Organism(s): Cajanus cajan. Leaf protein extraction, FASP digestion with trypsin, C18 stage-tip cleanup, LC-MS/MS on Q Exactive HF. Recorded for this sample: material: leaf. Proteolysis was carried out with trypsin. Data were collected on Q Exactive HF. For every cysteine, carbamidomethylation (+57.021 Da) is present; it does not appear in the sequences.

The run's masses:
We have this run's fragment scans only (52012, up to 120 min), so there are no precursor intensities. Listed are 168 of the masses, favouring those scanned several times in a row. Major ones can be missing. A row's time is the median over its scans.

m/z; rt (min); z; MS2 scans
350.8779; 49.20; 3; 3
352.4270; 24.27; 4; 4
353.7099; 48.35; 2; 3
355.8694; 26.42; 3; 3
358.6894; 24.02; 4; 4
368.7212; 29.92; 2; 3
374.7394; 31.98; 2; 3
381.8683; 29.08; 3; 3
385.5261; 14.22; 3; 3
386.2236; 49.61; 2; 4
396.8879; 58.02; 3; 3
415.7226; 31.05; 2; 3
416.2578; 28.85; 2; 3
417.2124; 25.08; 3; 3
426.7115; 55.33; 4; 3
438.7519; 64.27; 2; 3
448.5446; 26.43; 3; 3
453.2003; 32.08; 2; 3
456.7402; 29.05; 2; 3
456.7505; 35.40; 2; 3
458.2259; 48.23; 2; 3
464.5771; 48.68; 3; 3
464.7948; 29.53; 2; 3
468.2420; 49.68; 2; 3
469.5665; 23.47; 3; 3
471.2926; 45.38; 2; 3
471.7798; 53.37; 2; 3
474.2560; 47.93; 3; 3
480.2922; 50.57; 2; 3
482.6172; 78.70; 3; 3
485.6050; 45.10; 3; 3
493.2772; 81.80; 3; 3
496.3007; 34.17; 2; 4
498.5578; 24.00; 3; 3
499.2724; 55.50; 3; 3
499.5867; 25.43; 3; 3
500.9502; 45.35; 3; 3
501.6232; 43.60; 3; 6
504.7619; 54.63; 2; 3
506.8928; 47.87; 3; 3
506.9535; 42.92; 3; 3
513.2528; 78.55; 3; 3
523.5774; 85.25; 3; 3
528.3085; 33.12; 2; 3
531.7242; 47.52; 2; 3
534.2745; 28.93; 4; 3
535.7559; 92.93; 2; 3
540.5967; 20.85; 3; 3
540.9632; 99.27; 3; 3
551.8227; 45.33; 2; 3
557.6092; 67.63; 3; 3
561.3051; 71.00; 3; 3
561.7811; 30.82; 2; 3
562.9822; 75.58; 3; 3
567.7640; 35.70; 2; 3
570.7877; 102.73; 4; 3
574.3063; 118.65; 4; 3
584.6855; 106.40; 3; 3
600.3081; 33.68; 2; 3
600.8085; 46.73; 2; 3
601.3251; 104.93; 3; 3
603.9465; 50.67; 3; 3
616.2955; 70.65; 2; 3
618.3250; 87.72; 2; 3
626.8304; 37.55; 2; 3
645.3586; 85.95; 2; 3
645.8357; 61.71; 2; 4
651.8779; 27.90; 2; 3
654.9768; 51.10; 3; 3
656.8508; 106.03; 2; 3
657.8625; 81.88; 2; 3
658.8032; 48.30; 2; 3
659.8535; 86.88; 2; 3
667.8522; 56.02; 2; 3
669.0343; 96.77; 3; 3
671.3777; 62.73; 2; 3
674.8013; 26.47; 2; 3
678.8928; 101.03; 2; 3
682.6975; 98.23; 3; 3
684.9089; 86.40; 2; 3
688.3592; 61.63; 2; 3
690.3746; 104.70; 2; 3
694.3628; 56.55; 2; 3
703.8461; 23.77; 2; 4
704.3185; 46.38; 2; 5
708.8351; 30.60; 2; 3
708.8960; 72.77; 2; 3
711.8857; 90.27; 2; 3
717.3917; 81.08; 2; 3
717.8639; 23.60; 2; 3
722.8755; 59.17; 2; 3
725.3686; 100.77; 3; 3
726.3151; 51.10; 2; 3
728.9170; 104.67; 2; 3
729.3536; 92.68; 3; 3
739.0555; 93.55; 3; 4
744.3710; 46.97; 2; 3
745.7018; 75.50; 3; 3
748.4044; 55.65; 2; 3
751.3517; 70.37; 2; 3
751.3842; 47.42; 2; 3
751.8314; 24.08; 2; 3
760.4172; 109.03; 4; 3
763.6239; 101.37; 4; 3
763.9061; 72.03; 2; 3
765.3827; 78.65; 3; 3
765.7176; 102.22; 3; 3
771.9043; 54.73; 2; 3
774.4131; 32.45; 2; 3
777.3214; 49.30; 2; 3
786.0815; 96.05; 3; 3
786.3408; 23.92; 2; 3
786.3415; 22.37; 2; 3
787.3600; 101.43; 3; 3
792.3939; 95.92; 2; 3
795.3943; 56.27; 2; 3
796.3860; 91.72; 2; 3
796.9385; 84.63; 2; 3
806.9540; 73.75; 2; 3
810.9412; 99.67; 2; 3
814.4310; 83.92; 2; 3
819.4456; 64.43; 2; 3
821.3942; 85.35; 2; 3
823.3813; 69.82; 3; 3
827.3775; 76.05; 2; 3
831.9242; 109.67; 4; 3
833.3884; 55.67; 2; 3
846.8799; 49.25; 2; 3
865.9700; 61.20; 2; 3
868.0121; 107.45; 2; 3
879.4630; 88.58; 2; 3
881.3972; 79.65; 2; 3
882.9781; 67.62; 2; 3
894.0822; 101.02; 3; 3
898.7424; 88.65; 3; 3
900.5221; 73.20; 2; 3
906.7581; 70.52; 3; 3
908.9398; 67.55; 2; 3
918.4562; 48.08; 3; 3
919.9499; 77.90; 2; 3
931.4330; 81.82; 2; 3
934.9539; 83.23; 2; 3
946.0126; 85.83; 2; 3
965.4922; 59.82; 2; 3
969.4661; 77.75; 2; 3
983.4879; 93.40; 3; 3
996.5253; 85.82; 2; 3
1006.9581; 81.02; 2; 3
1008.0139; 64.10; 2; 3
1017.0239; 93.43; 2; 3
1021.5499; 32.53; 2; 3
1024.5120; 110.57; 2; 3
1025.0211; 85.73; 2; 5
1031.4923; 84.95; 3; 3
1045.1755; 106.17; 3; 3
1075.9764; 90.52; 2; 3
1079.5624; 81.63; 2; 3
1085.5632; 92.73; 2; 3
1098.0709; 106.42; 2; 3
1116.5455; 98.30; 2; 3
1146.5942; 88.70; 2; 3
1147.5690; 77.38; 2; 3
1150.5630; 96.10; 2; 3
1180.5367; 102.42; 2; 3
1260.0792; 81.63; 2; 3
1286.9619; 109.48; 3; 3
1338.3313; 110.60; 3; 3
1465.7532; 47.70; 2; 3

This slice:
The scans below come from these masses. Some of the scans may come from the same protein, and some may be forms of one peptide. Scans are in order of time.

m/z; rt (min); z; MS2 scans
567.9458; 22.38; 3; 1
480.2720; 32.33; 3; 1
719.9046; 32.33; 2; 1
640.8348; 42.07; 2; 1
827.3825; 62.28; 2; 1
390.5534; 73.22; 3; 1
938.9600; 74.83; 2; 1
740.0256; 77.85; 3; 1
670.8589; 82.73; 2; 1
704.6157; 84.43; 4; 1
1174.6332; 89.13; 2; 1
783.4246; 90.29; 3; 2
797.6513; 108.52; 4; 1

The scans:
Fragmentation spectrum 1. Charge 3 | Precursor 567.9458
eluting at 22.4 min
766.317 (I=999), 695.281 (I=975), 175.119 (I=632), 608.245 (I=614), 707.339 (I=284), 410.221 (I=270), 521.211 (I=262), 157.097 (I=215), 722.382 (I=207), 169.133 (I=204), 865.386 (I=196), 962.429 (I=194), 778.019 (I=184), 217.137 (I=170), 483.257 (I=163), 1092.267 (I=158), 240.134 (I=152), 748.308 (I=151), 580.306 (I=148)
ID: EKPKDAAPVASSACDR - fairly confident
Protein: Ornithine aminotransferase (KK1_037542, A0A151RET5)
Peaks accounted for:
766.317 y7
695.281 y6
175.119 y1
608.245 y5
410.221 b8-H2O++
521.211 y4
722.382 b7-H2O
865.386 y8
962.429 y9
483.257 internal PKDAA
240.134 b2-H2O
748.308 y7-H2O
580.306 b5-H2O

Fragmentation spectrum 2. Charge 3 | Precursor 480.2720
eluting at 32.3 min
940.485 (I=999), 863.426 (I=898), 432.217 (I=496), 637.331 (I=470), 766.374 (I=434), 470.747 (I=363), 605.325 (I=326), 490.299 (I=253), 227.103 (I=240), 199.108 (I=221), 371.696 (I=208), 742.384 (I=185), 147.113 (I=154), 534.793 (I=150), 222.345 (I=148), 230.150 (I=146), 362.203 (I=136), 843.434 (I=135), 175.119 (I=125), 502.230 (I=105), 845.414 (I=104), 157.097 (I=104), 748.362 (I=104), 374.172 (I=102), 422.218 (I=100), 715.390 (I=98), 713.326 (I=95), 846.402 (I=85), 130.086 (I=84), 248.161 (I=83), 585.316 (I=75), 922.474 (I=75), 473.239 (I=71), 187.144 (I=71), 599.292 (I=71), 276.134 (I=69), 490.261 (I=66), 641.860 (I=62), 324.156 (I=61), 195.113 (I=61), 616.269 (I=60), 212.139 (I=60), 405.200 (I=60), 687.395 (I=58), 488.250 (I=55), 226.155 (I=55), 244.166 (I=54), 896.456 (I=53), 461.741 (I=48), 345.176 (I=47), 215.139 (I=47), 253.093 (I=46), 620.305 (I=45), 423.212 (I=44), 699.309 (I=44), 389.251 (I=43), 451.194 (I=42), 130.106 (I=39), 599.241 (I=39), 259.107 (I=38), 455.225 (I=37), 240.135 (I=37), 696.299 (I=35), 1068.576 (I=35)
ID: GVLTKPTHDTTIR - confident
Protein: Ornithine aminotransferase (KK1_037542, A0A151RET5)
Peaks accounted for:
940.485 y8
470.747 y8++
605.325 y5
490.299 y4
371.696 y6++
742.384 y6
534.793 y9++
843.434 y7
175.119 y1
157.097 b2
422.218 y7++
585.316 y10++
922.474 y8-H2O
641.860 y11++
461.741 y8-H2O++
389.251 y3
451.194 internal PTHD
1068.576 y9

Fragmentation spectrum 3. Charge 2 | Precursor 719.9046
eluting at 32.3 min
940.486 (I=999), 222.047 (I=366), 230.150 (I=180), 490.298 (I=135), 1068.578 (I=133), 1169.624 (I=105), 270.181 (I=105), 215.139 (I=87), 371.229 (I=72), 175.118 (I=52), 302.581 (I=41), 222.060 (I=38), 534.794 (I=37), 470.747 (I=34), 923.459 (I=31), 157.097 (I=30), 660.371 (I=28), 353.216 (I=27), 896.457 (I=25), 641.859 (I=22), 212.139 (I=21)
Same neutral mass as scan 2, in a different charge state and at about the same time. Recurring here: that scan's b2, y1, y4, y8, y8++, y9, y9++ and y11++.
ID: GVLTKPTHDTTIR - confident
Protein: Ornithine aminotransferase (KK1_037542, A0A151RET5)
Peaks accounted for:
940.486 y8
230.150 internal TK
490.298 y4
1068.578 y9
1169.624 y10
270.181 b3
215.139 internal LT
371.229 b4
175.118 y1
534.794 y9++
470.747 y8++
923.459 y8-NH3
157.097 b2
353.216 b4-H2O
641.859 y11++
212.139 internal TK-H2O

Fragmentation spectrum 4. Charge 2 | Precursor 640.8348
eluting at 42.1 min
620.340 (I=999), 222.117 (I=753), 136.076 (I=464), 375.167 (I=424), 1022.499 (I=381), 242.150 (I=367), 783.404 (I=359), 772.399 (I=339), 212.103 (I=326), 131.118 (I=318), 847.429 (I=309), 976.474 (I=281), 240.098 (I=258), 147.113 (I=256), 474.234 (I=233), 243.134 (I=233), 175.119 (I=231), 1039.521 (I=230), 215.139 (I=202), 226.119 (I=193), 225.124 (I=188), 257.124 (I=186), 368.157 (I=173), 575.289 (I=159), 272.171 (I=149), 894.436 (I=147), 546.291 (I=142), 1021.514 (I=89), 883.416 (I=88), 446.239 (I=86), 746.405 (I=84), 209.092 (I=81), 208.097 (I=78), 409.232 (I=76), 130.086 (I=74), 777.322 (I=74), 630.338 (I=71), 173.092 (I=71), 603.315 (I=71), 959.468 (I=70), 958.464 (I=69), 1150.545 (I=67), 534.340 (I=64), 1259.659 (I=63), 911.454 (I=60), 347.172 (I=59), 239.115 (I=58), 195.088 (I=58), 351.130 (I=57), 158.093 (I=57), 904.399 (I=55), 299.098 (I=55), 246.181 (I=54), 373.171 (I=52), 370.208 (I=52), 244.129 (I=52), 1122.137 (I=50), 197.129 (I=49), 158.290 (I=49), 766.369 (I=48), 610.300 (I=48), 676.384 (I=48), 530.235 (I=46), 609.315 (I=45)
ID: IQQQYPNYVK - confident
Protein: Ornithine aminotransferase (KK1_037542, A0A151RET5)
Peaks accounted for:
620.340 y5
136.076 imm. Y
375.167 internal YPN
1022.499 y8-NH3
242.150 b2
783.404 y6
147.113 y1
474.234 internal PNYV
1039.521 y8
225.124 b2-NH3
894.436 y7-NH3
130.086 y1-NH3
603.315 y5-NH3
1150.545 y9-NH3
911.454 y7
246.181 y2
370.208 b3

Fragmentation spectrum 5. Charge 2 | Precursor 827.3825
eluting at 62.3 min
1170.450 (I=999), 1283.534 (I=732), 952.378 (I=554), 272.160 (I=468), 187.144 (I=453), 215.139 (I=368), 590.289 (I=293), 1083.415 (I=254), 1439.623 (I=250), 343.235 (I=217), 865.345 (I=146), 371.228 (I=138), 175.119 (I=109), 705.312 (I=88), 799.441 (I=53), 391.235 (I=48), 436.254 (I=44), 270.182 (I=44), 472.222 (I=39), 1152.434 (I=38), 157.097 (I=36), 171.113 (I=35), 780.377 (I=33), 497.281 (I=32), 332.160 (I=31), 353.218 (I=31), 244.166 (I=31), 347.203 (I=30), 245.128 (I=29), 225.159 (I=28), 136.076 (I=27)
ID: TLGVISMSCDNEATR - confident
Protein: Ornithine aminotransferase (KK1_037542, A0A151RET5)
Peaks accounted for:
1170.450 y10
1283.534 y11
952.378 y8
272.160 b3
187.144 a2
215.139 b2
590.289 y5
1083.415 y9
1439.623 y13
343.235 a4
865.345 y7
371.228 b4
175.119 y1
705.312 y6
270.182 internal LGV
1152.434 y10-H2O
157.097 internal GV
171.113 internal LG
353.218 b4-H2O
244.166 a3
347.203 y3

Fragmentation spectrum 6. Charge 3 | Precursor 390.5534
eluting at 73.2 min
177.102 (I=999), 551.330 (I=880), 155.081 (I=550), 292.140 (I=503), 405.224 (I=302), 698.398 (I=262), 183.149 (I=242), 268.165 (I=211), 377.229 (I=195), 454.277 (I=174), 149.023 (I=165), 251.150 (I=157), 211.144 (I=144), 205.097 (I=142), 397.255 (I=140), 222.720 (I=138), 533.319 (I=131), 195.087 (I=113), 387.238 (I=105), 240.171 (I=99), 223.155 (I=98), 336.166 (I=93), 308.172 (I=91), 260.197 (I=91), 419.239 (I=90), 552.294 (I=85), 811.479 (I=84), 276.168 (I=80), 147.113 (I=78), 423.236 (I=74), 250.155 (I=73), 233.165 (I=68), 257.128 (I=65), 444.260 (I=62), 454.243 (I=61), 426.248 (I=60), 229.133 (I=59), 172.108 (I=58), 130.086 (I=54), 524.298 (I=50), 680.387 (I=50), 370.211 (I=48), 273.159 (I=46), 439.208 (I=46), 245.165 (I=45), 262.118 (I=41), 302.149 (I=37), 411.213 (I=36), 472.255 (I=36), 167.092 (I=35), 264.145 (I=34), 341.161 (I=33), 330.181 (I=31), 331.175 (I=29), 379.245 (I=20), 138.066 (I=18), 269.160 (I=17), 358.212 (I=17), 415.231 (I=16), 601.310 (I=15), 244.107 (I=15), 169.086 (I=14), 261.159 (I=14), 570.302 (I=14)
ID: GFGPLFPGHLK - confident
Protein: Ornithine aminotransferase (KK1_037542, A0A151RET5)
Peaks accounted for:
177.102 a2
551.330 y5
155.081 internal GP
292.140 internal PGH
405.224 internal PGHL
698.398 y6
183.149 internal PL-CO
268.165 internal GPL
454.277 y4
251.150 internal HL
211.144 internal PL
205.097 b2
397.255 y3
195.087 internal GH
223.155 internal HL-CO
308.172 internal GHL
260.197 y2
811.479 y7
276.168 y5++
147.113 y1
233.165 internal LF-CO
444.260 a5
454.243 b5-H2O
130.086 y1-NH3
439.208 internal FPGH
262.118 b3
302.149 internal FGP
472.255 b5
167.092 internal GH-CO
341.161 b4-H2O
379.245 y3-H2O
358.212 internal PLF
415.231 internal FGPL
601.310 b6-H2O
244.107 b3-H2O
261.159 internal LF

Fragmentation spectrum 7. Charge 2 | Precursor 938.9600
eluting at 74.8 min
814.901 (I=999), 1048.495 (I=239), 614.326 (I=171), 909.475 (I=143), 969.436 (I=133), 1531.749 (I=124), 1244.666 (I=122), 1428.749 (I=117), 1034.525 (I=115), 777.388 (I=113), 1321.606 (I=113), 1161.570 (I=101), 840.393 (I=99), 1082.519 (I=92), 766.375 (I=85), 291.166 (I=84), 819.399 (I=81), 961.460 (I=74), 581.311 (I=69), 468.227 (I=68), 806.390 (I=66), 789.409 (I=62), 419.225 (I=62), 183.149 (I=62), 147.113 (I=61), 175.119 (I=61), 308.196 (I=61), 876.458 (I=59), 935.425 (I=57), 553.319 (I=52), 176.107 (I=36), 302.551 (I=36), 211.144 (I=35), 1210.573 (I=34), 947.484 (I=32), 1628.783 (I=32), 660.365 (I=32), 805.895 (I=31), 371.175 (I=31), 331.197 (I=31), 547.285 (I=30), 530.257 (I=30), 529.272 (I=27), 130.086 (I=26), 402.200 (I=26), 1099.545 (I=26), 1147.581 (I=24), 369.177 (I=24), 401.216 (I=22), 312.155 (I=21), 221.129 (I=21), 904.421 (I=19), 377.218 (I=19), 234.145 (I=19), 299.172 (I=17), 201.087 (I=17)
ID: FTPPLCISGDEIQQGSK - confident
Protein: Ornithine aminotransferase (KK1_037542, A0A151RET5)
Peaks accounted for:
814.901 y15++
1048.495 y10
1531.749 y14
1321.606 y12
1161.570 y11
766.375 y14++
291.166 y3
961.460 y9
581.311 internal PPLCI
468.227 internal PPLC
806.390 y15-NH3++
789.409 y7
419.225 y4
183.149 internal PL-CO
147.113 y1
308.196 internal PPL
211.144 internal PL
1628.783 y15
660.365 y6
805.895 y15-H2O++
371.175 internal PLC
547.285 y5
530.257 y5-NH3
529.272 y5-H2O
130.086 y1-NH3
402.200 y4-NH3
401.216 y4-H2O
221.129 a2
234.145 y2

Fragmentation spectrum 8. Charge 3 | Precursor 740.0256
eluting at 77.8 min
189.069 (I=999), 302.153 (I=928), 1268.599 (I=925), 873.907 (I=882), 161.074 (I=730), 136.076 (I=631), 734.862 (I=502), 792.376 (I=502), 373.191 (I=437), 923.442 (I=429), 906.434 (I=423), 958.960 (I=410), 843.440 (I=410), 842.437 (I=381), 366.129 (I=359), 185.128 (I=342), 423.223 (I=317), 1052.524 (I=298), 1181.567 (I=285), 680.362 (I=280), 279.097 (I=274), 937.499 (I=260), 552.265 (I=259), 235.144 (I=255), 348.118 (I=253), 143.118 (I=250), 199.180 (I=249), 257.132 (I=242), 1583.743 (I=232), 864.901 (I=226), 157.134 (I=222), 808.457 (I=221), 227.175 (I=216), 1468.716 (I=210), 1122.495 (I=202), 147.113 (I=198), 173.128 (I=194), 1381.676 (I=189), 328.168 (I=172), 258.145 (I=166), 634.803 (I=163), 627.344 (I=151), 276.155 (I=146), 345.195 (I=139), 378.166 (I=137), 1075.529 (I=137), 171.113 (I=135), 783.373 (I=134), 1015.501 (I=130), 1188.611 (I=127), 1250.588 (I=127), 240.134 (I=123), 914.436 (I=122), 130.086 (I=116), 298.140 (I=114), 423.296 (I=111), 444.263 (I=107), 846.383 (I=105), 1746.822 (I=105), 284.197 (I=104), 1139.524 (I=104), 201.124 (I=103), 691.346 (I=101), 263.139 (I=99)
ID: GMLAVYN(deam)SLSEDEKKEFEK - confident
Protein: Ketol-acid reductoisomerase (KK1_024673, A0A151SEY7)
Peaks accounted for:
189.069 b2
302.153 b3
1268.599 y10
873.907 y14++
161.074 a2
136.076 imm. Y
734.862 y12++
792.376 y13++
373.191 b4
923.442 y15++
958.960 y16++
366.129 internal YN(deam)S
185.128 internal LA
423.223 y3
1052.524 y8
1181.567 y9
680.362 y5
279.097 internal YN(deam)
937.499 y7
552.265 y4
235.144 internal VY-CO
348.118 internal YN(deam)S-H2O
143.118 internal AV-CO
1583.743 y13
864.901 y14-H2O++
157.134 internal LA-CO
808.457 y6
1468.716 y12
147.113 y1
173.128 internal SL-CO
1381.676 y11
258.145 y2-H2O
634.803 y10++
276.155 y2
345.195 a4
378.166 internal VYN(deam)
171.113 internal AV
783.373 y13-H2O++
1015.501 y17++
1250.588 y10-H2O
914.436 y15-H2O++
130.086 y1-NH3
284.197 internal LAV
201.124 internal SL
691.346 y11++
263.139 internal VY

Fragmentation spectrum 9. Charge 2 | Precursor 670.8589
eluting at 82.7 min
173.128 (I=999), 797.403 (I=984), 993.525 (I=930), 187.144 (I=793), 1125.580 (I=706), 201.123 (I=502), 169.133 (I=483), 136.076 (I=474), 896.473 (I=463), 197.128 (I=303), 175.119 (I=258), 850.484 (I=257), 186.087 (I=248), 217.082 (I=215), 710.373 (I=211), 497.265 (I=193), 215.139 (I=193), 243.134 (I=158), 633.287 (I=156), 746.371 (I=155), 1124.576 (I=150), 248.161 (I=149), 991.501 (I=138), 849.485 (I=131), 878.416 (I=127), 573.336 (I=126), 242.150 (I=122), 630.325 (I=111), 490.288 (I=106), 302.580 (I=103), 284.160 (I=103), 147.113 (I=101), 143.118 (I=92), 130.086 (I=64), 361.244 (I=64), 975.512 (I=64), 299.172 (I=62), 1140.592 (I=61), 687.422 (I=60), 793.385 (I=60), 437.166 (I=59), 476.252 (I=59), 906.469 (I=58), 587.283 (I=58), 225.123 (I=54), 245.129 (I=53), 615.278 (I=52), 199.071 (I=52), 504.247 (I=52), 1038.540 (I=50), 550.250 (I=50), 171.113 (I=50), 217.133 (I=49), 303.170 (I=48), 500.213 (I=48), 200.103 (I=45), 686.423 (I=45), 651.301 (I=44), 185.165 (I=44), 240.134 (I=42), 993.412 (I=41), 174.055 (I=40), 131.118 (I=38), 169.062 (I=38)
ID: SLFPVSGYELTK - confident
Protein: Ornithine aminotransferase (KK1_037542, A0A151RET5)
Peaks accounted for:
173.128 a2
797.403 y7
993.525 y9
187.144 internal LT-CO
201.123 b2
169.133 internal PV-CO
136.076 imm. Y
896.473 y8
197.128 internal PV
710.373 y6
497.265 y9++
215.139 internal LT
243.134 internal EL
633.287 internal PVSGYE
248.161 y2
490.288 y4
284.160 internal PVS
147.113 y1
130.086 y1-NH3
361.244 y3
975.512 y9-H2O
1140.592 y10
437.166 internal SGYE
225.123 internal EL-H2O
245.129 internal FP
504.247 internal PVSGY
217.133 internal FP-CO

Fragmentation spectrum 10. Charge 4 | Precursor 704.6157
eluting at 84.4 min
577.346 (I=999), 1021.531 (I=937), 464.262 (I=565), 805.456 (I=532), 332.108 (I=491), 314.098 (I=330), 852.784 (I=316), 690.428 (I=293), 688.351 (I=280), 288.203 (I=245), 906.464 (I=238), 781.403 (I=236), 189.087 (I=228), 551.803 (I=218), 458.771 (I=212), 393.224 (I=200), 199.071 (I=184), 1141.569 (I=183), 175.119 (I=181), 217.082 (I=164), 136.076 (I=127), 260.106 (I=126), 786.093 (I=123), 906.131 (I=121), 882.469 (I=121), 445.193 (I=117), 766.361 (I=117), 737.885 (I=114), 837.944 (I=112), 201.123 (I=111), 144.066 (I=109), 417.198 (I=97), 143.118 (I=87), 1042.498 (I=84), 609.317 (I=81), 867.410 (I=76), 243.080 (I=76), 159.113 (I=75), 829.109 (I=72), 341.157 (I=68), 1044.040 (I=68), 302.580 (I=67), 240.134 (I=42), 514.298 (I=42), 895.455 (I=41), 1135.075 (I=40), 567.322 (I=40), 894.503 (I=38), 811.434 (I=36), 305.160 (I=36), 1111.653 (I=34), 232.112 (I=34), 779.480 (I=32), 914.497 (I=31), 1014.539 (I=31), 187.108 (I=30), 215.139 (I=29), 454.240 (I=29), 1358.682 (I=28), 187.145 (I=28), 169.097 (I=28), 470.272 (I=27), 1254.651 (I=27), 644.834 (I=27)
ID: VCAELRPTVDISVSADADFVRPELR - confident
Protein: Ketol-acid reductoisomerase (KK1_024673, A0A151SEY7)
Peaks accounted for:
852.784 y23+++
688.351 y12++
288.203 y2
906.464 y24+++ 13C
781.403 y14++
551.803 y9++
458.771 y7++
1141.569 b10
175.119 y1
260.106 b2
786.093 y21+++
906.131 y24+++
737.885 y13++
837.944 y15++
609.317 y10++
829.109 y22+++
1044.040 y19++
514.298 y4
895.455 y16++
232.112 a2
1014.539 y8-NH3
1358.682 y24++
470.272 internal AELR
1254.651 b11
644.834 y11++

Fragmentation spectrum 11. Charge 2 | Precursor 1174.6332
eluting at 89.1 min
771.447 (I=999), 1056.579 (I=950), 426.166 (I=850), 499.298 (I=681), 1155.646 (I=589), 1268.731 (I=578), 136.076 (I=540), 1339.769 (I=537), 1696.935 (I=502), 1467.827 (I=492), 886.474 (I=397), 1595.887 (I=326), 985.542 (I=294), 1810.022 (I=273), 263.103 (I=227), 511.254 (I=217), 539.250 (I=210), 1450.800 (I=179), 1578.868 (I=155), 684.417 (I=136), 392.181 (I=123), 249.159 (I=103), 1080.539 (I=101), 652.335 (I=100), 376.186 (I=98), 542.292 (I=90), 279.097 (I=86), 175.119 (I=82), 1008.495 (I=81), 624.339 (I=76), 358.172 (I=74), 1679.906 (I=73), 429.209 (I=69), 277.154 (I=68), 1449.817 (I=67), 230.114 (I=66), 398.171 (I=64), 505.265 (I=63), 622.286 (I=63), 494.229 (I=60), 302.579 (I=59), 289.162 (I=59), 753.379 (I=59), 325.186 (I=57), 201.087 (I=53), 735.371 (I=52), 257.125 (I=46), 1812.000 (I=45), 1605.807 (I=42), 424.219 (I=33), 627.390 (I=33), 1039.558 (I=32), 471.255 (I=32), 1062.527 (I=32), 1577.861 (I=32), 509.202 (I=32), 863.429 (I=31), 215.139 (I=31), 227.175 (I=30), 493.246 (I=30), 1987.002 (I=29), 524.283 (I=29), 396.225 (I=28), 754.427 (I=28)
ID: FDYILTQQALVAVDSGKPINR - confident
Protein: Ketol-acid reductoisomerase (KK1_024673, A0A151SEY7)
Peaks accounted for:
771.447 y7
1056.579 y10
426.166 b3
499.298 y4
1155.646 y11
1268.731 y12
136.076 imm. Y
1339.769 y13
1696.935 y16
1467.827 y14
886.474 y8
1595.887 y15
985.542 y9
1810.022 y17
263.103 b2
511.254 a4
539.250 b4
1450.800 y14-NH3
1578.868 y15-NH3
684.417 y6
392.181 internal DYI
249.159 internal YI-CO
1080.539 b9
652.335 b5
279.097 internal DY
175.119 y1
624.339 a5
358.172 internal TQQ
1679.906 y16-NH3
429.209 internal TQQA
277.154 internal YI
1449.817 y14-H2O
230.114 internal TQ
398.171 a3
505.265 internal DYIL
289.162 y2
753.379 b6
325.186 internal PIN
735.371 b6-H2O
257.125 internal QQ
627.390 y5
1039.558 y10-NH3
471.255 internal LTQQ
1062.527 b9-H2O
863.429 b7-H2O
215.139 internal LT
227.175 internal IL
754.427 y7-NH3

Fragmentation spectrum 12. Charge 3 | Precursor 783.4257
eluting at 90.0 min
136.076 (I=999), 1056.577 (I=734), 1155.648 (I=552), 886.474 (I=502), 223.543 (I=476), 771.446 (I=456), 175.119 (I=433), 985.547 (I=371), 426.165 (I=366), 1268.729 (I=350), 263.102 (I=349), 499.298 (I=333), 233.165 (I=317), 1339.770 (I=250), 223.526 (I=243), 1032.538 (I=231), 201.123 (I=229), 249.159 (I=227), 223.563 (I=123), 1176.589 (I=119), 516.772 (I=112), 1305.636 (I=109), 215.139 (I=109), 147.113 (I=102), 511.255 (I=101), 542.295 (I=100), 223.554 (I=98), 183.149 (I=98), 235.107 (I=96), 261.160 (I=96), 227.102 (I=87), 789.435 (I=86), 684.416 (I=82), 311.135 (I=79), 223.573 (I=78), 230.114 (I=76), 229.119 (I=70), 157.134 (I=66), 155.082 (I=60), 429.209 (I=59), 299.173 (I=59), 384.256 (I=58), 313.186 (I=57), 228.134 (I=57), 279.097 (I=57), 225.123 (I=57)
The same neutral mass as scan 11, at another charge. Recurring here: scan 11's y6, y7, y8, y9, y10, y11, y12 and y13.
ID: FDYILTQQALVAVDSGKPINR - confident
Protein: Ketol-acid reductoisomerase (KK1_024673, A0A151SEY7)
Peaks accounted for:
136.076 imm. Y
1056.577 y10
1155.648 y11
886.474 y8
771.446 y7
175.119 y1
985.547 y9
426.165 b3
1268.729 y12
263.102 b2
499.298 y4
1339.770 y13
1176.589 b10-NH3
215.139 internal LT
235.107 a2
789.435 y15-H2O++
684.416 y6
230.114 internal TQ
429.209 internal TQQA
313.186 internal QAL
228.134 internal IN
279.097 internal DY

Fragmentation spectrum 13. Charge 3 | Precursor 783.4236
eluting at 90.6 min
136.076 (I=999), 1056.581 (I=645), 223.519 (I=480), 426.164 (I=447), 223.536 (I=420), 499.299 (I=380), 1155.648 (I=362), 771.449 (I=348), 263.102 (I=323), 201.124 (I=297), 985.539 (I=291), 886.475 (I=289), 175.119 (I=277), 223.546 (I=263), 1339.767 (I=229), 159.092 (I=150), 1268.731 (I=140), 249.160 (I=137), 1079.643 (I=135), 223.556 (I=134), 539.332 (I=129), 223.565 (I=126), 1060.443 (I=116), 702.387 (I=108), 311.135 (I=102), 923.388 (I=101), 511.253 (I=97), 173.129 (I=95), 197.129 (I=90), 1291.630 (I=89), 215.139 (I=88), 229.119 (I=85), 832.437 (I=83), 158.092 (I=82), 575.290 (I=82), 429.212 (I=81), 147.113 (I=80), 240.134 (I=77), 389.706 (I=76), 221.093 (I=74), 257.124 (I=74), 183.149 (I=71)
The same neutral mass as scan 11, at another charge. Recurring here: that scan's y4, y7, y8, y9, y10, y11, y12 and y13.
ID: FDYILTQQALVAVDSGKPINR - confident
Protein: Ketol-acid reductoisomerase (KK1_024673, A0A151SEY7)
Peaks accounted for:
136.076 imm. Y
1056.581 y10
426.164 b3
499.299 y4
1155.648 y11
771.449 y7
263.102 b2
985.539 y9
886.475 y8
175.119 y1
1339.767 y13
1268.731 y12
197.129 internal LT-H2O
215.139 internal LT
158.092 y1-NH3
429.212 internal TQQA
257.124 internal QQ

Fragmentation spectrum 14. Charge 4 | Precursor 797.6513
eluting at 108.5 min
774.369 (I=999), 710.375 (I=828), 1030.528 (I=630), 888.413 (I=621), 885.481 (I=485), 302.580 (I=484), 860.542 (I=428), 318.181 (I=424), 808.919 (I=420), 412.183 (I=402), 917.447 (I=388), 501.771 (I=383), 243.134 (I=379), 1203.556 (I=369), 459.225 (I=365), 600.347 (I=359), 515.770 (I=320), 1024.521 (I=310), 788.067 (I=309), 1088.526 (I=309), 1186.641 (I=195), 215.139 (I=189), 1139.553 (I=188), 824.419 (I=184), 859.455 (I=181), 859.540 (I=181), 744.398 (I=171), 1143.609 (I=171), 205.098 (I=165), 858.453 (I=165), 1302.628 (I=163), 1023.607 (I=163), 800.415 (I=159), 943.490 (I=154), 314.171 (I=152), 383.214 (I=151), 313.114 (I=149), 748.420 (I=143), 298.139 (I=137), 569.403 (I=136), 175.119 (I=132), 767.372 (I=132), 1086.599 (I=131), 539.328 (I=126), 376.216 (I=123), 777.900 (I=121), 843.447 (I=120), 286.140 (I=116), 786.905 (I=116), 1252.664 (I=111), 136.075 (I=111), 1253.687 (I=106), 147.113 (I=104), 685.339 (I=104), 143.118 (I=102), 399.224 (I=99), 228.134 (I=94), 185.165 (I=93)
ID: KKGHSYSEIINESVIEAVDSLNPFM(ox)HAR - fairly confident
Protein: Ketol-acid reductoisomerase (KK1_024673, A0A151SEY7)
Peaks accounted for:
774.369 y6
710.375 y6-CH4SO
1030.528 b9
888.413 y7
917.447 b8
1203.556 y10
459.225 b8++
515.770 b9++
1088.526 y9
1139.553 y10-CH4SO
824.419 y7-CH4SO
1143.609 b10
1302.628 y11
943.490 b17++
314.171 internal IEA
383.214 y3
175.119 y1
777.900 b14-H2O++
843.447 b15++
286.140 internal AVD
786.905 b14++
136.075 imm. Y
685.339 b12-NH3++

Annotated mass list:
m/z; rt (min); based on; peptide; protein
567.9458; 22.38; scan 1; EKPKDAAPVASSACDR; Ornithine aminotransferase (A0A151RET5)
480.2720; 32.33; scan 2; GVLTKPTHDTTIR; Ornithine aminotransferase (A0A151RET5)
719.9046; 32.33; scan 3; GVLTKPTHDTTIR; Ornithine aminotransferase (A0A151RET5)
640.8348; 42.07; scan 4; IQQQYPNYVK; Ornithine aminotransferase (A0A151RET5)
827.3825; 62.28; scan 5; TLGVISMSCDNEATR; Ornithine aminotransferase (A0A151RET5)
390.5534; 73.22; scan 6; GFGPLFPGHLK; Ornithine aminotransferase (A0A151RET5)
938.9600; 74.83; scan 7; FTPPLCISGDEIQQGSK; Ornithine aminotransferase (A0A151RET5)
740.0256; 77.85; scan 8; GMLAVYN(deam)SLSEDEKKEFEK; Ketol-acid reductoisomerase (A0A151SEY7)
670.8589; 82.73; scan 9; SLFPVSGYELTK; Ornithine aminotransferase (A0A151RET5)
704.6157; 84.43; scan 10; VCAELRPTVDISVSADADFVRPELR; Ketol-acid reductoisomerase (A0A151SEY7)
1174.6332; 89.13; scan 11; FDYILTQQALVAVDSGKPINR; Ketol-acid reductoisomerase (A0A151SEY7)
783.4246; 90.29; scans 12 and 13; FDYILTQQALVAVDSGKPINR; Ketol-acid reductoisomerase (A0A151SEY7)
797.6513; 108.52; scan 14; KKGHSYSEIINESVIEAVDSLNPFM(ox)HAR; Ketol-acid reductoisomerase (A0A151SEY7)

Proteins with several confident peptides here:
- Scans 1, 2, 3, 4, 5, 6, 7 and 9: 7 peptides of Ornithine aminotransferase (KK1_037542, A0A151RET5). These scans cover residues 178-203, 362-371, 388-399, 405-434 and 450-465 of its 472 residues.
- Scans 8, 10, 11, 12, 13 and 14: 4 peptides of Ketol-acid reductoisomerase (KK1_024673, A0A151SEY7). These scans cover residues 352-370, 465-492, 516-536 and 553-577 of its 581 residues.